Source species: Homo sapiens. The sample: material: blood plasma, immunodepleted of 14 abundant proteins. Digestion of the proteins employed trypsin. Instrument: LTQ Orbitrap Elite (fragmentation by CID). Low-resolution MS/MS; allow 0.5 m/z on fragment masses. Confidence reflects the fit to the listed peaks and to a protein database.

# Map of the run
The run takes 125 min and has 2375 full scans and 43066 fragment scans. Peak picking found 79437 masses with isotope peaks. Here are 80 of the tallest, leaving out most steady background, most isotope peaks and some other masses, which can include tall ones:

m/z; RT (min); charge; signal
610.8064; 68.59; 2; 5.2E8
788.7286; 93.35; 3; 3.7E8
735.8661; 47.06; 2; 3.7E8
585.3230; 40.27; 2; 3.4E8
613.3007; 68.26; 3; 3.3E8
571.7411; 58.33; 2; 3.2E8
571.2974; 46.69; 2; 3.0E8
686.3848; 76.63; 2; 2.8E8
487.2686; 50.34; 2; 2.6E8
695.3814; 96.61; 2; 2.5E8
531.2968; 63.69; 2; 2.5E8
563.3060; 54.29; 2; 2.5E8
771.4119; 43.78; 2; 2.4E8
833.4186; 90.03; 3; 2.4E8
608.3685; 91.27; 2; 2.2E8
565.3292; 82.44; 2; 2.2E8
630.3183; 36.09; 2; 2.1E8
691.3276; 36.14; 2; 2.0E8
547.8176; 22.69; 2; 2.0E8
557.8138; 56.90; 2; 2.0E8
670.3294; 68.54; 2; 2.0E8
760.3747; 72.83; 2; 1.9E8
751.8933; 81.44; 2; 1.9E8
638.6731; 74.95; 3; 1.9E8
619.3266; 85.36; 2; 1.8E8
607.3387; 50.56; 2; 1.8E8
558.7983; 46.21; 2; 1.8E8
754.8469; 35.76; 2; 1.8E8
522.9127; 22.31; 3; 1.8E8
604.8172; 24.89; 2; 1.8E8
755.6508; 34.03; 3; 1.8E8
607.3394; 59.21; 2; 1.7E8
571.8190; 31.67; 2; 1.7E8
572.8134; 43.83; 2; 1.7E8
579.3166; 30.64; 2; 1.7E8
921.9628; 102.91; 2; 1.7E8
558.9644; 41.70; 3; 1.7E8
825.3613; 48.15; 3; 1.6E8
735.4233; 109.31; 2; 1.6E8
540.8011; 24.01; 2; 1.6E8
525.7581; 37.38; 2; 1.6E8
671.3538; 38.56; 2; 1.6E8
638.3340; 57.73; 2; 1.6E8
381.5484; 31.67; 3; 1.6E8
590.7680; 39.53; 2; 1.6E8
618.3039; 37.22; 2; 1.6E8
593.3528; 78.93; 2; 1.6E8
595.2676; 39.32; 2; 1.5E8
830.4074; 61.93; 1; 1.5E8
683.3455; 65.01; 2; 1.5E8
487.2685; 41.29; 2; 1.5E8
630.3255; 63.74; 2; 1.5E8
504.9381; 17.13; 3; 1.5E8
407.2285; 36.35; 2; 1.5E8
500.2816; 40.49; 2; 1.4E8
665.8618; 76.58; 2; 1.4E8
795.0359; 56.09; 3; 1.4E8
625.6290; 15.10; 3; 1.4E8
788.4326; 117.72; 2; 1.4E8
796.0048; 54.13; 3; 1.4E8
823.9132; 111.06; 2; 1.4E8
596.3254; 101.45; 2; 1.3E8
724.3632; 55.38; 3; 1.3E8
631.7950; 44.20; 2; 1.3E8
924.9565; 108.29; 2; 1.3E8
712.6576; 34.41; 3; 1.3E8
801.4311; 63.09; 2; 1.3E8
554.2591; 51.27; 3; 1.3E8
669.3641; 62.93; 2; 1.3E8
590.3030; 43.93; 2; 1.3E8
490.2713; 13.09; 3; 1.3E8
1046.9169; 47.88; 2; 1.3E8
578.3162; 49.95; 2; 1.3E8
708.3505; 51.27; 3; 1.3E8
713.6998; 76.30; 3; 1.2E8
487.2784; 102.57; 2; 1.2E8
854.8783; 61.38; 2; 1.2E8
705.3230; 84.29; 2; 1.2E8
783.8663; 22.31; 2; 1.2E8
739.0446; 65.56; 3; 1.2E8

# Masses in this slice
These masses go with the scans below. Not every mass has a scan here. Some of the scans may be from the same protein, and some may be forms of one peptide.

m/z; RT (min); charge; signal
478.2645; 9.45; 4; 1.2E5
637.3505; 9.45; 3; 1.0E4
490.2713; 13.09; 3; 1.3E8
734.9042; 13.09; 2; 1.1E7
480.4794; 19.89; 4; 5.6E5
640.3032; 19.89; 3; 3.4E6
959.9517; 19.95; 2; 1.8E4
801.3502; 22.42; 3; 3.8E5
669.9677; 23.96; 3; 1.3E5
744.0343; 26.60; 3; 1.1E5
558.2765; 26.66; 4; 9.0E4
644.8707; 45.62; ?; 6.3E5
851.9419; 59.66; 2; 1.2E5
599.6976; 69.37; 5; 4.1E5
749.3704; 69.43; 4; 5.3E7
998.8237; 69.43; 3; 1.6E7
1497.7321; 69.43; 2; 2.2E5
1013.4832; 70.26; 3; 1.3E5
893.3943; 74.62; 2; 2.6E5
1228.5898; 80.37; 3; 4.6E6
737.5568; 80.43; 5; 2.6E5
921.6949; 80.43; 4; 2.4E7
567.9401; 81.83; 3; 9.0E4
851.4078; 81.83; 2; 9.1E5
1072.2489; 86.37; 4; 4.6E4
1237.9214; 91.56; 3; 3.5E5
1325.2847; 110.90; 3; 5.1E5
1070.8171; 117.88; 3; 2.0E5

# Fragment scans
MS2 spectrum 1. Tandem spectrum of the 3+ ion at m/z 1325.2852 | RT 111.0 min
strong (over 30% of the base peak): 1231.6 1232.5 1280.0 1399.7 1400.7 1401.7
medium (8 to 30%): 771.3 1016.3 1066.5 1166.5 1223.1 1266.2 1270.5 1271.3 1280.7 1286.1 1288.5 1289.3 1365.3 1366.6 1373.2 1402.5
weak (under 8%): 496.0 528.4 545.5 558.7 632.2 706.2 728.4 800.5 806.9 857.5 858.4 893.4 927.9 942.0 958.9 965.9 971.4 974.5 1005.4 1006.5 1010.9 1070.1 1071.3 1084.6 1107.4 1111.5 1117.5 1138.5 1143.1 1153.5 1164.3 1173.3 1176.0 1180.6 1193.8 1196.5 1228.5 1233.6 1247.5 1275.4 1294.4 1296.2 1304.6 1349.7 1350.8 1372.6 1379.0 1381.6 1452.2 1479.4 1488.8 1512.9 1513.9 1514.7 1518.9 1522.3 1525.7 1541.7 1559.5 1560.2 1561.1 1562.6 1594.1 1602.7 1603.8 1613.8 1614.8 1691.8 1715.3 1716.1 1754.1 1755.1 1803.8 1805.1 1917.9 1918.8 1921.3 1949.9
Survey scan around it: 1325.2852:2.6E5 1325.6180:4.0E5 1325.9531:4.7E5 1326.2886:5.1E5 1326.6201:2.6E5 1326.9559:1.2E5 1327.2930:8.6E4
First choice: LHDN(-nh3)QNGWSGDSAPVELILSDETLPAPEFSPEPESGR (confidence 15%); else LHDNQN(-nh3)GWSGDSAPVELILSDETLPAPEFSPEPESGR (confidence 15%); else LHDNQ(-nh3)NGWSGDSAPVELILSDETLPAPEFSPEPESGR (confidence 5%); else something unlisted (confidence 65%)
Positional isomers that this scan does not fully resolve.
From: Alpha-1B-glycoprotein (A1BG, P04217), if the peptide is right
Fragment ions (best match):
* 771.3 = y7+
* 858.4 = y8+ +S
* 1005.4 = y9+ +F
* 1399.7 = y13+
* 1613.8 = y15+ +TL
* 1513.9 = y29++
* 1294.4 = b12+
* 1365.3 = b13+ +A
* 1803.8 = b17+
* 958.9 = b18++ +I
* 1288.5 = b24++
* 1715.3 = b32++
* 1117.5 = y10-NH3+
* 1381.6 = y13-H2O+
* 1231.6 = y11+ or b23++
* 1400.7 = y13+ isotope
* 1614.8 = y15+ isotope

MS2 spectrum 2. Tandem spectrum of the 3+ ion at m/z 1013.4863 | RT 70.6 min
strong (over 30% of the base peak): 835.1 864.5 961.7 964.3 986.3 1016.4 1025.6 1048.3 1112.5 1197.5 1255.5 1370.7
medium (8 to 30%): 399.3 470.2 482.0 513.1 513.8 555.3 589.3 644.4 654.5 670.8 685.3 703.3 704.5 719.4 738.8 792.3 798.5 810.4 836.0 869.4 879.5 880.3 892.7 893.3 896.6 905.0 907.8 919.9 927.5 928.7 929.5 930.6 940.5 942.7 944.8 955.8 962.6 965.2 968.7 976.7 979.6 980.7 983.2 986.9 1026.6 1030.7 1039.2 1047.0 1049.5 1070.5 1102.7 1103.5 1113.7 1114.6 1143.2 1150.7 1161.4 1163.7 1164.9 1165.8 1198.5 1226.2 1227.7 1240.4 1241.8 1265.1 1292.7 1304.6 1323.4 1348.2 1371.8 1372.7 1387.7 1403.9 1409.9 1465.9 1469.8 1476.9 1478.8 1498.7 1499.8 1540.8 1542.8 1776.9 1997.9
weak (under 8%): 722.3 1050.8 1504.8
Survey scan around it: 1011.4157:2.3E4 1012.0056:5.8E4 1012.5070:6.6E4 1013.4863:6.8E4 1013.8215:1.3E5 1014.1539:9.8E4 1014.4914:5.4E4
First choice: (fo)-GMADQDGLKPTIDKPSEDSPPLEM(ox)LGPR (confidence 75%); else something unlisted (confidence 25%)
From: Inter-alpha-trypsin inhibitor heavy chain H1 (ITIH1, P19827), if the peptide is right
Fragment ions:
* 589.3 = y5+
* 928.7 = y8+ +PLE
* 1025.6 = y9+ +P
* 1112.5 = y10+ +S
* 1227.7 = y11+ +D
* 722.3 = y13++ +SE
* 1540.8 = y14+ +P
* 835.1 = y15++ +K
* 892.7 = y16++ +D
* 1997.9 = y18+ +TI
* 1048.3 = y19++ +P
* 1197.5 = y22++ +GLK
* 703.3 = b7+
* 1255.5 = b12+
* 1370.7 = b13+ +D
* 1498.7 = b14+ +K
* 964.3 = b18++
* 1161.4 = b22++
* 685.3 = b7-H2O+
* 1047.0 = b20-H2O++
* 798.5 = b15++ or y22+++
* 929.5 = y8+ isotope
* 1026.6 = y9+ isotope
* 1113.7 = y10+ isotope
* 1371.8 = b13+ isotope
* 1499.8 = b14+ isotope

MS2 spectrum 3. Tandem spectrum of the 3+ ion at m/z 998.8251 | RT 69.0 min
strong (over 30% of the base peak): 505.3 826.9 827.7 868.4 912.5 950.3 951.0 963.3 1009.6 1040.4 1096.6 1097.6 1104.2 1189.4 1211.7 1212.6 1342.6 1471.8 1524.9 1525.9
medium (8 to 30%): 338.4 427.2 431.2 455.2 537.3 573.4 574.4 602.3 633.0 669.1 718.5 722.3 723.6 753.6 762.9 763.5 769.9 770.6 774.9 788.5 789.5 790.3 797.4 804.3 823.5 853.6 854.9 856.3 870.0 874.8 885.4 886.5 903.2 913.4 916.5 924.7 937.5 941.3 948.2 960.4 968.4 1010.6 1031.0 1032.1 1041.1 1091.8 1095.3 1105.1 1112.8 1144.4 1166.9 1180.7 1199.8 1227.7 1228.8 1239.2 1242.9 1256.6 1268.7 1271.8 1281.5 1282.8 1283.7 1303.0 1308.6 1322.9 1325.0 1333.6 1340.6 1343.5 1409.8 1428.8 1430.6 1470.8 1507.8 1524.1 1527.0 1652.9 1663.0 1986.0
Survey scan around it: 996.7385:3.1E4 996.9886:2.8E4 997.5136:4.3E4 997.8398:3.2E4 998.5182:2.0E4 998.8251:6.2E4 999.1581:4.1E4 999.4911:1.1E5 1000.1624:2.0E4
First choice: GMADQDGLKPTIDKPSEDSPPLEMLGPR (confidence 99%)
From: Inter-alpha-trypsin inhibitor heavy chain H1 (ITIH1, P19827)
Fragment ions:
* 573.4 = y5+
* 912.5 = y8+ +PLE
* 1009.6 = y9+ +P
* 505.3 = y9++
* 1096.6 = y10+ +S
* 1211.7 = y11+ +D
* 1340.6 = y12+ +E
* 1524.9 = y14+ +PS
* 762.9 = y14++
* 1652.9 = y15+ +K
* 826.9 = y15++
* 1040.4 = y19++
* 1104.2 = y20++ +K
* 1189.4 = y22++ +GL
* 788.5 = b8+
* 916.5 = b9+ +K
* 1227.7 = b12+ +PTI
* 1342.6 = b13+ +D
* 1470.8 = b14+ +K
* 950.3 = b18++
* 1986.0 = b19+ +S
* 1333.6 = b25++
* 1095.3 = y20-H2O++
* 789.5 = b8+ isotope
* 913.4 = y8+ isotope
* 1010.6 = y9+ isotope
* 1097.6 = y10+ isotope
* 1212.6 = y11+ isotope
* 1228.8 = b12+ isotope
* 1343.5 = b13+ isotope
* 1471.8 = b14+ isotope
* 1525.9 = y14+ isotope

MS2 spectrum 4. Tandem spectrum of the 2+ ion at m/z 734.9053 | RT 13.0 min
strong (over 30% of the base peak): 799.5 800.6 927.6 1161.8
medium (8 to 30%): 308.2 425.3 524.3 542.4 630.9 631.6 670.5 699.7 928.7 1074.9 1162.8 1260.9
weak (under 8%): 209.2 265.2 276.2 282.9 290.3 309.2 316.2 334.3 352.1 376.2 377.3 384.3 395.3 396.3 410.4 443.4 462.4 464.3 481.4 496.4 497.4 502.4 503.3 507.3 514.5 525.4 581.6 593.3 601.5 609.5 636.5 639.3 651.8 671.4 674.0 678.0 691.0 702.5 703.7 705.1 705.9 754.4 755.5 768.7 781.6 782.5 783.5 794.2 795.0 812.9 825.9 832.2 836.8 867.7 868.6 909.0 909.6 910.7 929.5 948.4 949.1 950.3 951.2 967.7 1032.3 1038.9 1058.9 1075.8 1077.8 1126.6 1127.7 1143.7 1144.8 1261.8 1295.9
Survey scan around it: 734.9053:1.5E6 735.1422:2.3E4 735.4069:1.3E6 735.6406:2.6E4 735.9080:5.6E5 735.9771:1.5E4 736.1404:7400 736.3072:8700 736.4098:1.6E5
First choice: AHVSFKPTVAQQR (confidence 99%)
From: Inter-alpha-trypsin inhibitor heavy chain H2 (ITIH2, P19823)
Fragment ions:
* 502.4 = y4+
* 601.5 = y5+ +V
* 799.5 = y7+ +PT
* 927.6 = y8+ +K
* 1074.9 = y9+ +F
* 1161.8 = y10+ +S
* 1260.9 = y11+ +V
* 630.9 = y11++
* 699.7 = y12++ +H
* 209.2 = b2+ +AH
* 308.2 = b3+ +V
* 395.3 = b4+ +S
* 542.4 = b5+ +F
* 670.5 = b6+ +K
* 967.7 = b9+ +PTV
* 781.6 = y7-H2O+
* 909.6 = y8-H2O+
* 1143.7 = y10-H2O+
* 290.3 = b3-H2O+
* 524.3 = b5-H2O+
* 514.5 = a5+
* 525.4 = b5-H2O+ isotope
* 671.4 = b6+ isotope
* 800.6 = y7+ isotope
* 928.7 = y8+ isotope
* 1075.8 = y9+ isotope
* 1144.8 = y10-H2O+ isotope
* 1162.8 = y10+ isotope
* 1261.8 = y11+ isotope

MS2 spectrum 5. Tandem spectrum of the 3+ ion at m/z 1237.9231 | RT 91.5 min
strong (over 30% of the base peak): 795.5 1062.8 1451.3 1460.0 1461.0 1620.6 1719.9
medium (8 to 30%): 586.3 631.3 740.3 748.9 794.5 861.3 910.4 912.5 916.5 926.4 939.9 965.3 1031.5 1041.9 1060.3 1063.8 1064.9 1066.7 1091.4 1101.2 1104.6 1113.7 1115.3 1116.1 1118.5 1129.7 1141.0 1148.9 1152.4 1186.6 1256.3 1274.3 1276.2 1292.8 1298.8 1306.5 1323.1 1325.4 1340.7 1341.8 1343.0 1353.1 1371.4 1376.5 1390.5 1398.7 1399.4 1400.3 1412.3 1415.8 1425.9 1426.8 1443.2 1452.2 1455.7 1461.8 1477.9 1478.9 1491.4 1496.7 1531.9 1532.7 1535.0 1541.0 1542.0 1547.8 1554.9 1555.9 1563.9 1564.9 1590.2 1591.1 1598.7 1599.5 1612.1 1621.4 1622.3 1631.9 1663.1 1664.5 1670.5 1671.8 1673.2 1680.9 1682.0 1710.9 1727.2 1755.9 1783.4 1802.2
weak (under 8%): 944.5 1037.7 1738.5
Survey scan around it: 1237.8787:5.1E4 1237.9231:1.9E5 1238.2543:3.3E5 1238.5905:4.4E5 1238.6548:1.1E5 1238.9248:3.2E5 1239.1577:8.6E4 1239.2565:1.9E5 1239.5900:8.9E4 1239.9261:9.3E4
First choice: unidentified

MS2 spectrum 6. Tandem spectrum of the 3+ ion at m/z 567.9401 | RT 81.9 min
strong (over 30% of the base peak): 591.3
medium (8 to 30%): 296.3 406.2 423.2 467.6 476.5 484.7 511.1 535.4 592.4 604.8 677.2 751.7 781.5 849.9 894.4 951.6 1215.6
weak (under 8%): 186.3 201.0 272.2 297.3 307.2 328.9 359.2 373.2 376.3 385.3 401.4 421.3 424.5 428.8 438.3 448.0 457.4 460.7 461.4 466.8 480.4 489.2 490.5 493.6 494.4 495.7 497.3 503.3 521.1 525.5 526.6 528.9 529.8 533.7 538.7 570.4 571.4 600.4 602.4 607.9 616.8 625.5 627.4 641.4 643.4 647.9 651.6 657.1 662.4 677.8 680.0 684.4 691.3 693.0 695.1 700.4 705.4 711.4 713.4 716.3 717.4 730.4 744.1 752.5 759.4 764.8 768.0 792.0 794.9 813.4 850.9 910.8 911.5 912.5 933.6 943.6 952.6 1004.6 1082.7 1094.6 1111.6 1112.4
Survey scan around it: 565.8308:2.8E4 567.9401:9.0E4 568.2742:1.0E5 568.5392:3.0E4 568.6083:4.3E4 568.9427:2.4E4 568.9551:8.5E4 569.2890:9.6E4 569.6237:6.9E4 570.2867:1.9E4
First choice: SIAQYW(diox)LGC(cam)PAPGHL (confidence 90%)
From: Vitronectin (VTN, P04004)
Fragment ions:
* 423.2 = y4+
* 494.4 = y5+ +A
* 591.3 = y6+ +P
* 296.3 = y6++
* 751.7 = y13++
* 272.2 = b3+ +SIA
* 781.5 = b6+ +QYW(diox)
* 894.4 = b7+ +L
* 951.6 = b8+ +G
* 476.5 = b8++
* 1111.6 = b9+ +C(cam)
* 604.8 = b10++ +P
* 467.6 = b8-H2O++
* 535.4 = a5+
* 592.4 = y6+ isotope
* 952.6 = b8+ isotope
* 1112.4 = b9+ isotope

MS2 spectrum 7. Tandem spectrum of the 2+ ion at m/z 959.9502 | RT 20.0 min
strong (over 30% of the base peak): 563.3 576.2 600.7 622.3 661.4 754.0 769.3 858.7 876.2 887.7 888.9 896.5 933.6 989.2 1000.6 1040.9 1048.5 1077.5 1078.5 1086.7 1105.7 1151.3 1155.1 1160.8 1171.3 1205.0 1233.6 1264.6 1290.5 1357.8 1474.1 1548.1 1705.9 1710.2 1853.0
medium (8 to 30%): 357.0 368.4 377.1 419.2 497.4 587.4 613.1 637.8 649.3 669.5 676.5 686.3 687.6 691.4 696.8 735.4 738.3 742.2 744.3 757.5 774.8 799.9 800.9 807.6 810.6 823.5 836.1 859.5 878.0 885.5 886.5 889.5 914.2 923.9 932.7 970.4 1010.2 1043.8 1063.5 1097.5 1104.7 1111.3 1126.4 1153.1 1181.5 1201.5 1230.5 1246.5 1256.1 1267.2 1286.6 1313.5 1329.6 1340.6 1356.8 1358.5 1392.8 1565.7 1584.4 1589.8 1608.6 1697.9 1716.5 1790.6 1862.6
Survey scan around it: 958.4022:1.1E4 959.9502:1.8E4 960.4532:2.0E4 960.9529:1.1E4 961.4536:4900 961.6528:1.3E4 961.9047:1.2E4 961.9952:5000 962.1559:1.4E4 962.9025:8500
First choice: KC(cam)HTC(cam)QNGGTVILMDGK (confidence 99%)
From: Complement component C9 (C9, P02748)
Fragment ions:
* 563.3 = y5+
* 676.5 = y6+ +I
* 876.2 = y8+ +TV
* 933.6 = y9+ +G
* 1104.7 = y11+ +NG
* 1392.8 = y13+ +C(cam)Q
* 696.8 = y13++
* 1790.6 = y16+ +C(cam)HT
* 622.3 = b11++
* 858.7 = b15++
* 757.5 = y7-H2O+
* 1126.4 = b10-H2O+

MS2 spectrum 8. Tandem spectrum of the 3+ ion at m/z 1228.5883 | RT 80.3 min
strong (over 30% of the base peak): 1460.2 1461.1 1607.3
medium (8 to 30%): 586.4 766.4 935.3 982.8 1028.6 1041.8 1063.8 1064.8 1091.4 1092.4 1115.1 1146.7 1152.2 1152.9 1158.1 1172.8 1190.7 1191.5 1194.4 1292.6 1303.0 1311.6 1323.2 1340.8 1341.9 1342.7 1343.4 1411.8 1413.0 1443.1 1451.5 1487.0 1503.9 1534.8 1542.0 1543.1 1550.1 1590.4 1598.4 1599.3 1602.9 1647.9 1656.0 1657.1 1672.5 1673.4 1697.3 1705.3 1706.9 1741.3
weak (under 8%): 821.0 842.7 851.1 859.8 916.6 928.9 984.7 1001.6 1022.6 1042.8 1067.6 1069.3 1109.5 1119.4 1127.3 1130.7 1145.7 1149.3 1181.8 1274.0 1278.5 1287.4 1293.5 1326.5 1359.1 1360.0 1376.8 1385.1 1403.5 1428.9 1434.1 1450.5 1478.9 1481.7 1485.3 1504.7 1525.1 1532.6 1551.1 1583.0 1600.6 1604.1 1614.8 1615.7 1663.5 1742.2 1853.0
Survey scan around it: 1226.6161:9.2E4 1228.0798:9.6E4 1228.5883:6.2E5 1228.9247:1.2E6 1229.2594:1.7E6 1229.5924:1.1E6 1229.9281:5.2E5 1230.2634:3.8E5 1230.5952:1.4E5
First choice: NVQFNYPHTSVTDVTQNNFHNYFGGSEIVVAGK (confidence 99%)
From: Inter-alpha-trypsin inhibitor heavy chain H2 (ITIH2, P19823)
Fragment ions:
* 586.4 = y6+
* 1063.8 = y11+
* 1340.8 = y13+ +NY
* 1853.0 = y17+
* 1041.8 = y19++ +TQ
* 1091.4 = y20++ +V
* 1292.6 = y24++
* 1342.7 = y25++ +T
* 1598.4 = y29++
* 1115.1 = y30+++ +F
* 766.4 = b6+
* 1287.4 = b11+
* 1602.9 = b14+ +TDV
* 1172.8 = b20++
* 1311.6 = b22++ +NY
* 1485.3 = b26++
* 1550.1 = b27++ +E
* 1656.0 = b29++ +IV
* 1705.3 = b30++ +V
* 1741.3 = b31++ +A
* 1064.8 = y11+ isotope
* 1341.9 = y13+ isotope
* 1604.1 = b14+ isotope

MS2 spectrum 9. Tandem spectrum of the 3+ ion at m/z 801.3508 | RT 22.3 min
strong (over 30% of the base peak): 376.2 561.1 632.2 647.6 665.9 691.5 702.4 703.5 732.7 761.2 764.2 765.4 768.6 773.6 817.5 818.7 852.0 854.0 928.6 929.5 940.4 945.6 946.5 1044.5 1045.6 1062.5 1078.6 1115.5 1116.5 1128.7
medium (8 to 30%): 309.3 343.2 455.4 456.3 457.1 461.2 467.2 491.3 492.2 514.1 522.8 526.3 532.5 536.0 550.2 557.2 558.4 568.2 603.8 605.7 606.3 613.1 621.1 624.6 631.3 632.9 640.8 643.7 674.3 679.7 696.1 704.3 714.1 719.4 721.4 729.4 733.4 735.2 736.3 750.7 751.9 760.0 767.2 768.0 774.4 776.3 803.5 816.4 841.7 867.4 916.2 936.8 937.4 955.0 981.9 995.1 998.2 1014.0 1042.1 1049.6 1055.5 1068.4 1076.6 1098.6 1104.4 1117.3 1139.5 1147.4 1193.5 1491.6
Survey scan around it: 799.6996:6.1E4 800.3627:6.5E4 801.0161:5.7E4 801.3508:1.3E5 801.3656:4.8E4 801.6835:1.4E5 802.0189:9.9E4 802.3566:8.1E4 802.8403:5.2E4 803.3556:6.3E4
First choice: GM(ox)DSC(cam)KGDSGGAFAVQDPNDKTK via the M+1 peak (confidence 65%); else GM(ox)DSC(cam)KGDSGGAFAVQDPN(deam)DKTK (confidence 5%); else something unlisted (confidence 30%)
The extra dalton could be deamidation or an isotope peak.
From: Complement C1s subcomponent (C1S, P09871), if the peptide is right
Fragment ions (best match):
* 376.2 = y3+ +KTK
* 491.3 = y4+ +D
* 702.4 = y6+ +PN
* 817.5 = y7+ +D
* 945.6 = y8+ +Q
* 1044.5 = y9+ +V
* 522.8 = y9++
* 1115.5 = y10+ +A
* 558.4 = y10++
* 632.2 = y11++ +F
* 696.1 = y13++ +GA
* 854.0 = y17++
* 998.2 = y19++ +C(cam)K
* 665.9 = y19+++
* 867.4 = b8+
* 1068.4 = b11+ +SGG
* 1139.5 = b12+ +A
* 643.7 = b13++ +F
* 679.7 = b14++ +A
* 1098.6 = y10-NH3+
* 735.2 = b7-NH3+
* 818.7 = y7+ isotope
* 1045.6 = y9+ isotope

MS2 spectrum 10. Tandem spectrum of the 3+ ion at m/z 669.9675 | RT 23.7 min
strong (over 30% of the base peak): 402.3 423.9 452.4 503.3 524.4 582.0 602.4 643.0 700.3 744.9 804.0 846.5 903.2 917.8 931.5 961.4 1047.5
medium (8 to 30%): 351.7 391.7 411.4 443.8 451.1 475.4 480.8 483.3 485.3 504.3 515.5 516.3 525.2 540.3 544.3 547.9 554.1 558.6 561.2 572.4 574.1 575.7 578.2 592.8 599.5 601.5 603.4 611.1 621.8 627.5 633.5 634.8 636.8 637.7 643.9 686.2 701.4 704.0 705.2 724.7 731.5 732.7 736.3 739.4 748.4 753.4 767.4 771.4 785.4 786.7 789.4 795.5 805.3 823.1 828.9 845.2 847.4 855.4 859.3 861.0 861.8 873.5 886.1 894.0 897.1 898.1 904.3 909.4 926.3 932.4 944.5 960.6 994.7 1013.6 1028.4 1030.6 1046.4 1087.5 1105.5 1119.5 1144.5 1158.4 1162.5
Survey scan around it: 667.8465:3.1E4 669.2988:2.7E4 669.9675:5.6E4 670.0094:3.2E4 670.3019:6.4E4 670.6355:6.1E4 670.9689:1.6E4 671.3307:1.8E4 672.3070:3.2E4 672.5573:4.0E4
First choice: EGGKDAC(cam)AGDSGGPM(ox)VTLNR (confidence 99%)
From: Mannan-binding lectin serine protease 1 (MASP1, P48740)
Fragment ions:
* 402.3 = y3+ +LNR
* 503.3 = y4+ +T
* 602.4 = y5+ +V
* 846.5 = y7+ +PM(ox)
* 452.4 = y8++ +G
* 1047.5 = y10+ +SG
* 524.4 = y10++
* 789.4 = b8+
* 961.4 = b10+ +GD
* 1105.5 = b12+ +SG
* 704.0 = b15++ +GPM(ox)
* 753.4 = b16++ +V
* 804.0 = b17++ +T
* 917.8 = b19++ +LN
* 485.3 = y4-H2O+
* 700.3 = b7-H2O+
* 771.4 = b8-H2O+
* 423.9 = b9++ or y7++
* 582.0 = y11++ or b13++
* 1162.5 = b13+ or y11+
* 504.3 = y4+ isotope
* 603.4 = y5+ isotope
* 701.4 = b7-H2O+ isotope
* 847.4 = y7+ isotope

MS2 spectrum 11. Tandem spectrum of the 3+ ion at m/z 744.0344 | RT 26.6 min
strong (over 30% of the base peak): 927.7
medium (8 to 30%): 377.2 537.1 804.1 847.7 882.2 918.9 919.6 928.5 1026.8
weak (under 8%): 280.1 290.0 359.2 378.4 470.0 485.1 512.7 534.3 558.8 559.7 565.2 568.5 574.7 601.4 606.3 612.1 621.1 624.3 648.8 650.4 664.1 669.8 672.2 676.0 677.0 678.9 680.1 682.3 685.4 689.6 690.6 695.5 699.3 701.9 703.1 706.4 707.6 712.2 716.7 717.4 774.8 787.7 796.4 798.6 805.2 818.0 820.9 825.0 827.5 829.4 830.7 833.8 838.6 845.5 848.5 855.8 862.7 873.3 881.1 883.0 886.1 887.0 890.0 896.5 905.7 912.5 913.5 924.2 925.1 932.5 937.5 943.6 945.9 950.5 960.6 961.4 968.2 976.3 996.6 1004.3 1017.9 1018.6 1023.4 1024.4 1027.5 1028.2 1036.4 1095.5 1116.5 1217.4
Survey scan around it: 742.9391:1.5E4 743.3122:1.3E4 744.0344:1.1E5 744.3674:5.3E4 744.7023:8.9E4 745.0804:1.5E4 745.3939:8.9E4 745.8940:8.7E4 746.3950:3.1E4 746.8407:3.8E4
First choice: KGHVLFRPTVSQQQSC(cam)PTC(cam) (confidence 99%)
From: Inter-alpha-trypsin inhibitor heavy chain H1 (ITIH1, P19827)
Fragment ions:
* 280.1 = y2+ +TC(cam)
* 377.2 = y3+ +P
* 537.1 = y4+ +C(cam)
* 624.3 = y5+ +S
* 1095.5 = y9+
* 568.5 = b10++
* 612.1 = b11++ +S
* 676.0 = b12++ +Q
* 804.1 = b14++ +QQ
* 847.7 = b15++ +S
* 927.7 = b16++ +C(cam)
* 1026.8 = b18++ +PT
* 359.2 = y3-H2O+
* 918.9 = b16-H2O++ or b16-NH3++
* 378.4 = y3+ isotope

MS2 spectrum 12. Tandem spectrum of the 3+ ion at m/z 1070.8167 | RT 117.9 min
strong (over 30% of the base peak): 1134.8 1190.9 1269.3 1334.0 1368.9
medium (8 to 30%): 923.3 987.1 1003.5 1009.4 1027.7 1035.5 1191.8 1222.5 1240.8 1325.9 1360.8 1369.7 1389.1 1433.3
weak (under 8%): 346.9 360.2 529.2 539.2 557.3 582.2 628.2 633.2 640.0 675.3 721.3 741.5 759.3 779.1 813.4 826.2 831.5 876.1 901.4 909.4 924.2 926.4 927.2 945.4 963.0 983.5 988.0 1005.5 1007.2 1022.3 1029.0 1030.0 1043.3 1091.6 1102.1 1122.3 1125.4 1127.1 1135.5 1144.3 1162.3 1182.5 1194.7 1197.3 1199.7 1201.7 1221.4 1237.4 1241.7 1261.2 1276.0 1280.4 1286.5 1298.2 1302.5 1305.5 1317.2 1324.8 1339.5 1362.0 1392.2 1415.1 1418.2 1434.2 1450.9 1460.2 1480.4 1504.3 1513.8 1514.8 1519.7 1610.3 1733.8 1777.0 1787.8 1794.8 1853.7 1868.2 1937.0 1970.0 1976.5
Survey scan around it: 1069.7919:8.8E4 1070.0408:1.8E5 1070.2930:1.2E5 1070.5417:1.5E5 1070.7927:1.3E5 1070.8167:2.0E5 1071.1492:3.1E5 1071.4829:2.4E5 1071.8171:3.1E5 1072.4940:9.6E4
First choice: GEC(cam)QAEGVLFFQGDREWFW(diox)DLATGTMK (confidence 25%); else GEC(cam)QAEGVLFFQGDREW(diox)FWDLATGTMK (confidence 5%); else something unlisted (confidence 70%)
Positional isomers that this scan does not fully resolve.
From: Hemopexin (HPX, P02790), if the peptide is right
Fragment ions (best match):
* 721.3 = y7+
* 1201.7 = y10+ +FW(diox)D
* 1787.8 = y14+
* 923.3 = y15++ +G
* 987.1 = y16++ +Q
* 1190.9 = y19++ +LFF
* 1368.9 = y23++
* 675.3 = b6+
* 831.5 = b8+ +GV
* 1091.6 = b10+ +LF
* 1005.5 = b17++
* 529.2 = b5-NH3+
* 813.4 = b8-H2O+
* 926.4 = b9-H2O+

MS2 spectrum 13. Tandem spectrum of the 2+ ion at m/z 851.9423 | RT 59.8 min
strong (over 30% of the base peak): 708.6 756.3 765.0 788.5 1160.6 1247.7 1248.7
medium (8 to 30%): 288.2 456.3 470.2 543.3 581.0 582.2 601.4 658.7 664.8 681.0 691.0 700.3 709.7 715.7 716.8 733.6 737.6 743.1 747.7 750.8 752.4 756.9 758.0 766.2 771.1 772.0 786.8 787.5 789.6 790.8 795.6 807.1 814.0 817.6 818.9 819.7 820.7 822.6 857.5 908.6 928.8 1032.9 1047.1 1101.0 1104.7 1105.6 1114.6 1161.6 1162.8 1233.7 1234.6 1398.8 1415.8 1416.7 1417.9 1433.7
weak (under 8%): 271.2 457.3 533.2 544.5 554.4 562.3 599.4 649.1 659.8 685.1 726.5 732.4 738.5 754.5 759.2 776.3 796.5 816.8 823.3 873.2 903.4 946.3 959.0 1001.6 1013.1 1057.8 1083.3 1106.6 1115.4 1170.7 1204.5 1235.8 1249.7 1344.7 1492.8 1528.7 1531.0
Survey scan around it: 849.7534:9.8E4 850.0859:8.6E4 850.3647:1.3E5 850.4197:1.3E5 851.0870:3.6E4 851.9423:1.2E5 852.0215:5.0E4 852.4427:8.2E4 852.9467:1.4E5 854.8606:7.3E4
First choice: unidentified

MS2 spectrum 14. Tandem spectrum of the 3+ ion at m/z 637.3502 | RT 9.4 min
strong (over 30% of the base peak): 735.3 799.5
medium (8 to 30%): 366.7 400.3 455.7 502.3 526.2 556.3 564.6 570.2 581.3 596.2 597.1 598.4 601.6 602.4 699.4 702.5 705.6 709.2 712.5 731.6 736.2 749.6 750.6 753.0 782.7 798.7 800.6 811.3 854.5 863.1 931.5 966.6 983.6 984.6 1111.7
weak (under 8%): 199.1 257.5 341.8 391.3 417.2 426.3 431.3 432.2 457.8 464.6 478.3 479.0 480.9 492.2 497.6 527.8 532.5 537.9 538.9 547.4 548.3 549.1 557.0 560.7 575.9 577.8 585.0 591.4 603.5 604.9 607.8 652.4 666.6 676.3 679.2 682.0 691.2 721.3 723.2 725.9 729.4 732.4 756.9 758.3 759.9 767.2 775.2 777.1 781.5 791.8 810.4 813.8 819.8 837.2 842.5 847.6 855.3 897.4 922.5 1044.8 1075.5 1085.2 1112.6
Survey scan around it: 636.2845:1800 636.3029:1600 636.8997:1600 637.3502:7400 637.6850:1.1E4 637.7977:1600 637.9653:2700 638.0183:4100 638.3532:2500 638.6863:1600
Against scan 4, the neutral mass is about 441.23 Da heavier. Shared peaks include scan 4's y4+, y5+, y7+ and y12++. Shifted by that mass: scan 4's b3+ to 749.6 (b7+ here), b5+ to 983.6 (b9+ here), b6+ to 1111.7 (b10+ here).
First choice: GQQKAHVSFKPTVAQQR (confidence 99%)
From: Inter-alpha-trypsin inhibitor heavy chain H2 (ITIH2, P19823)
Fragment ions:
* 431.3 = y3+ +QQR
* 502.3 = y4+ +A
* 601.6 = y5+ +V
* 702.5 = y6+ +T
* 799.5 = y7+ +P
* 400.3 = y7++
* 537.9 = y9++ +FK
* 581.3 = y10++ +S
* 699.4 = y12++ +HV
* 735.3 = y13++ +A
* 863.1 = y15++ +QK
* 749.6 = b7+
* 983.6 = b9+ +SF
* 1111.7 = b10+ +K
* 556.3 = b10++
* 731.6 = b14-H2O++ or b7-H2O+
* 800.6 = y7+ isotope
* 984.6 = b9+ isotope
* 1112.6 = b10+ isotope

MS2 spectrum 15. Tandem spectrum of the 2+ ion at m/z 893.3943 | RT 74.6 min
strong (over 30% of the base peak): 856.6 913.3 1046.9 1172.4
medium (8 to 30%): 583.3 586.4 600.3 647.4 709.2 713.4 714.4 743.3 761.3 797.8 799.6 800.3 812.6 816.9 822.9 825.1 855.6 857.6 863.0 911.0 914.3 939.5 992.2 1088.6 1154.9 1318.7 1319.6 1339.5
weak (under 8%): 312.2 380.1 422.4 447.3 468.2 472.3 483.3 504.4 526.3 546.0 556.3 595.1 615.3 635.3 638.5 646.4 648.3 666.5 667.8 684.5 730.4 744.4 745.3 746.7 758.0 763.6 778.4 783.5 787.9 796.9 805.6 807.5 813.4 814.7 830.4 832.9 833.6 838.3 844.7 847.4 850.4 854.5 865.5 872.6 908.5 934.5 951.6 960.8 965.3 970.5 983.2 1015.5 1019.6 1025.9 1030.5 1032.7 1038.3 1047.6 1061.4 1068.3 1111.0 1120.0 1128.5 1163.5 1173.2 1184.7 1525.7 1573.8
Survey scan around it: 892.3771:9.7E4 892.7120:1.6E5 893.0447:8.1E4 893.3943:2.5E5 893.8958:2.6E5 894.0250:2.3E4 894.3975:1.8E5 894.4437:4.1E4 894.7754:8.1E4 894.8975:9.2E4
First choice: C(pyrocam)QPVDC(cam)GIPESIENGK (confidence 65%); else something unlisted (confidence 35%)
From: Complement C1s subcomponent (C1S, P09871), if the peptide is right
Fragment ions:
* 447.3 = y4+
* 647.4 = y6+ +SI
* 1318.7 = y12+
* 468.2 = b4+
* 583.3 = b5+ +D
* 743.3 = b6+ +C(cam)
* 800.3 = b7+ +G
* 913.3 = b8+ +I
* 1339.5 = b12+
* 855.6 = y8-H2O+
* 856.6 = y8-NH3+
* 648.3 = y6+ isotope
* 744.4 = b6+ isotope
* 857.6 = y8-NH3+ isotope
* 914.3 = b8+ isotope
* 1319.6 = y12+ isotope

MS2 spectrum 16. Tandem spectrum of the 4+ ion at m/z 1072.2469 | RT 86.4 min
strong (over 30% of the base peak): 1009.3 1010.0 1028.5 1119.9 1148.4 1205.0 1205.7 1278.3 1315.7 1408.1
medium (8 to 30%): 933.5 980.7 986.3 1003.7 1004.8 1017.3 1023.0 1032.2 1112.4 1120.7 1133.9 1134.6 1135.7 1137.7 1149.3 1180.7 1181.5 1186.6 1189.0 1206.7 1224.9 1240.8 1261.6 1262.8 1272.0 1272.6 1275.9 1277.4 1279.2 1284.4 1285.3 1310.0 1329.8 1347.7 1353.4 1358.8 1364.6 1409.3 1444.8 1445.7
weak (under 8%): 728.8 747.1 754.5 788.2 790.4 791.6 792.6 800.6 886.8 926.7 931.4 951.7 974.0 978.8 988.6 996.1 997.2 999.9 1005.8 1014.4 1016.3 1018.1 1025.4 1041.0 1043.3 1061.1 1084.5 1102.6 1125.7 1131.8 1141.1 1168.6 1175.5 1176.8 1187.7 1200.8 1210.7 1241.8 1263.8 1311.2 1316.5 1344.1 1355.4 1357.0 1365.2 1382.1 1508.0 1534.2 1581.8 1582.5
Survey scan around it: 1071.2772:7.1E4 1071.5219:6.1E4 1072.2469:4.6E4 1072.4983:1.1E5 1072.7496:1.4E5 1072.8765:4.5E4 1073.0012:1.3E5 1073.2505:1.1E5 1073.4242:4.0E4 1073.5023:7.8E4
First choice: VDGALC(cam)MEKSLGPNSC(cam)SANGPGLYLIHGPNLYC(cam)YSDVEK (confidence 99%)
From: Hemopexin (HPX, P02790)
Fragment ions:
* 1444.8 = y12+
* 1581.8 = y13+ +H
* 1119.9 = y19++
* 1148.4 = y20++ +G
* 1205.0 = y21++ +N
* 1284.4 = y23++ +SA
* 1364.6 = y24++ +C(cam)
* 1408.1 = y25++ +S
* 1009.3 = y27+++ +PN
* 1028.5 = y28+++ +G
* 1315.7 = y35+++
* 1261.6 = b12+
* 1358.8 = b13+ +P
* 1353.4 = b26++
* 1272.6 = y10-H2O+
* 1186.6 = b11-H2O+
* 1262.8 = b12+ isotope
* 1445.7 = y12+ isotope

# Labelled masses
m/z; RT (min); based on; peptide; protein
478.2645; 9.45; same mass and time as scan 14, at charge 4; GQQKAHVSFKPTVAQQR; ITIH2
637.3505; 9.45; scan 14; GQQKAHVSFKPTVAQQR; ITIH2
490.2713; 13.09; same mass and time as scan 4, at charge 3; AHVSFKPTVAQQR; ITIH2
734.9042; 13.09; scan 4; AHVSFKPTVAQQR; ITIH2
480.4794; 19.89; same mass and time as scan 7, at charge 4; KC(cam)HTC(cam)QNGGTVILMDGK; C9
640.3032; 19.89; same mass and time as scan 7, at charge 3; KC(cam)HTC(cam)QNGGTVILMDGK; C9
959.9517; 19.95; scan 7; KC(cam)HTC(cam)QNGGTVILMDGK; C9
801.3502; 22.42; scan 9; GM(ox)DSC(cam)KGDSGGAFAVQDPNDKTK via the M+1 peak (uncertain); C1S, if the peptide is right
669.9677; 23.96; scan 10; EGGKDAC(cam)AGDSGGPM(ox)VTLNR; MASP1
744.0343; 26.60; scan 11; KGHVLFRPTVSQQQSC(cam)PTC(cam); ITIH1
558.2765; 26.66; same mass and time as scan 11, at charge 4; KGHVLFRPTVSQQQSC(cam)PTC(cam); ITIH1
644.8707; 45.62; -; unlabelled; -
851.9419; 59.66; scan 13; unlabelled; -
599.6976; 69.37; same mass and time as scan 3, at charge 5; GMADQDGLKPTIDKPSEDSPPLEMLGPR; ITIH1
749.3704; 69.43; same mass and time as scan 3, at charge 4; GMADQDGLKPTIDKPSEDSPPLEMLGPR; ITIH1
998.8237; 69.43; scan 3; GMADQDGLKPTIDKPSEDSPPLEMLGPR; ITIH1
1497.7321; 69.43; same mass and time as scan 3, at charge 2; GMADQDGLKPTIDKPSEDSPPLEMLGPR; ITIH1
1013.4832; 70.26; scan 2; (fo)-GMADQDGLKPTIDKPSEDSPPLEM(ox)LGPR (uncertain); ITIH1, if the peptide is right
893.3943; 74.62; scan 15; C(pyrocam)QPVDC(cam)GIPESIENGK (uncertain); C1S, if the peptide is right
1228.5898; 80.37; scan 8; NVQFNYPHTSVTDVTQNNFHNYFGGSEIVVAGK; ITIH2
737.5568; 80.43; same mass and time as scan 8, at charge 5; NVQFNYPHTSVTDVTQNNFHNYFGGSEIVVAGK; ITIH2
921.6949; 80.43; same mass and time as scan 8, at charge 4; NVQFNYPHTSVTDVTQNNFHNYFGGSEIVVAGK; ITIH2
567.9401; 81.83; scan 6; SIAQYW(diox)LGC(cam)PAPGHL; VTN
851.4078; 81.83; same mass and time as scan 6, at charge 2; SIAQYW(diox)LGC(cam)PAPGHL; VTN
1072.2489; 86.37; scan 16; VDGALC(cam)MEKSLGPNSC(cam)SANGPGLYLIHGPNLYC(cam)YSDVEK; HPX
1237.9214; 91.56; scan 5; unlabelled; -
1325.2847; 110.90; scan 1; LHDN(-nh3)QNGWSGDSAPVELILSDETLPAPEFSPEPESGR (only a guess); A1BG, if the peptide is right
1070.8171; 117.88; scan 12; GEC(cam)QAEGVLFFQGDREWFW(diox)DLATGTMK (only a guess); HPX, if the peptide is right

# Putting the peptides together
- Scans 3 and 11: 2 peptides of Inter-alpha-trypsin inhibitor heavy chain H1 (ITIH1, P19827). These scans cover residues 229-247 and 613-640 of its 911 residues. Scan 2 may belong here too.
- Scans 4, 8 and 14: 3 peptides of Inter-alpha-trypsin inhibitor heavy chain H2 (ITIH2, P19823). These scans cover residues 243-259 and 500-532 of its 946 residues.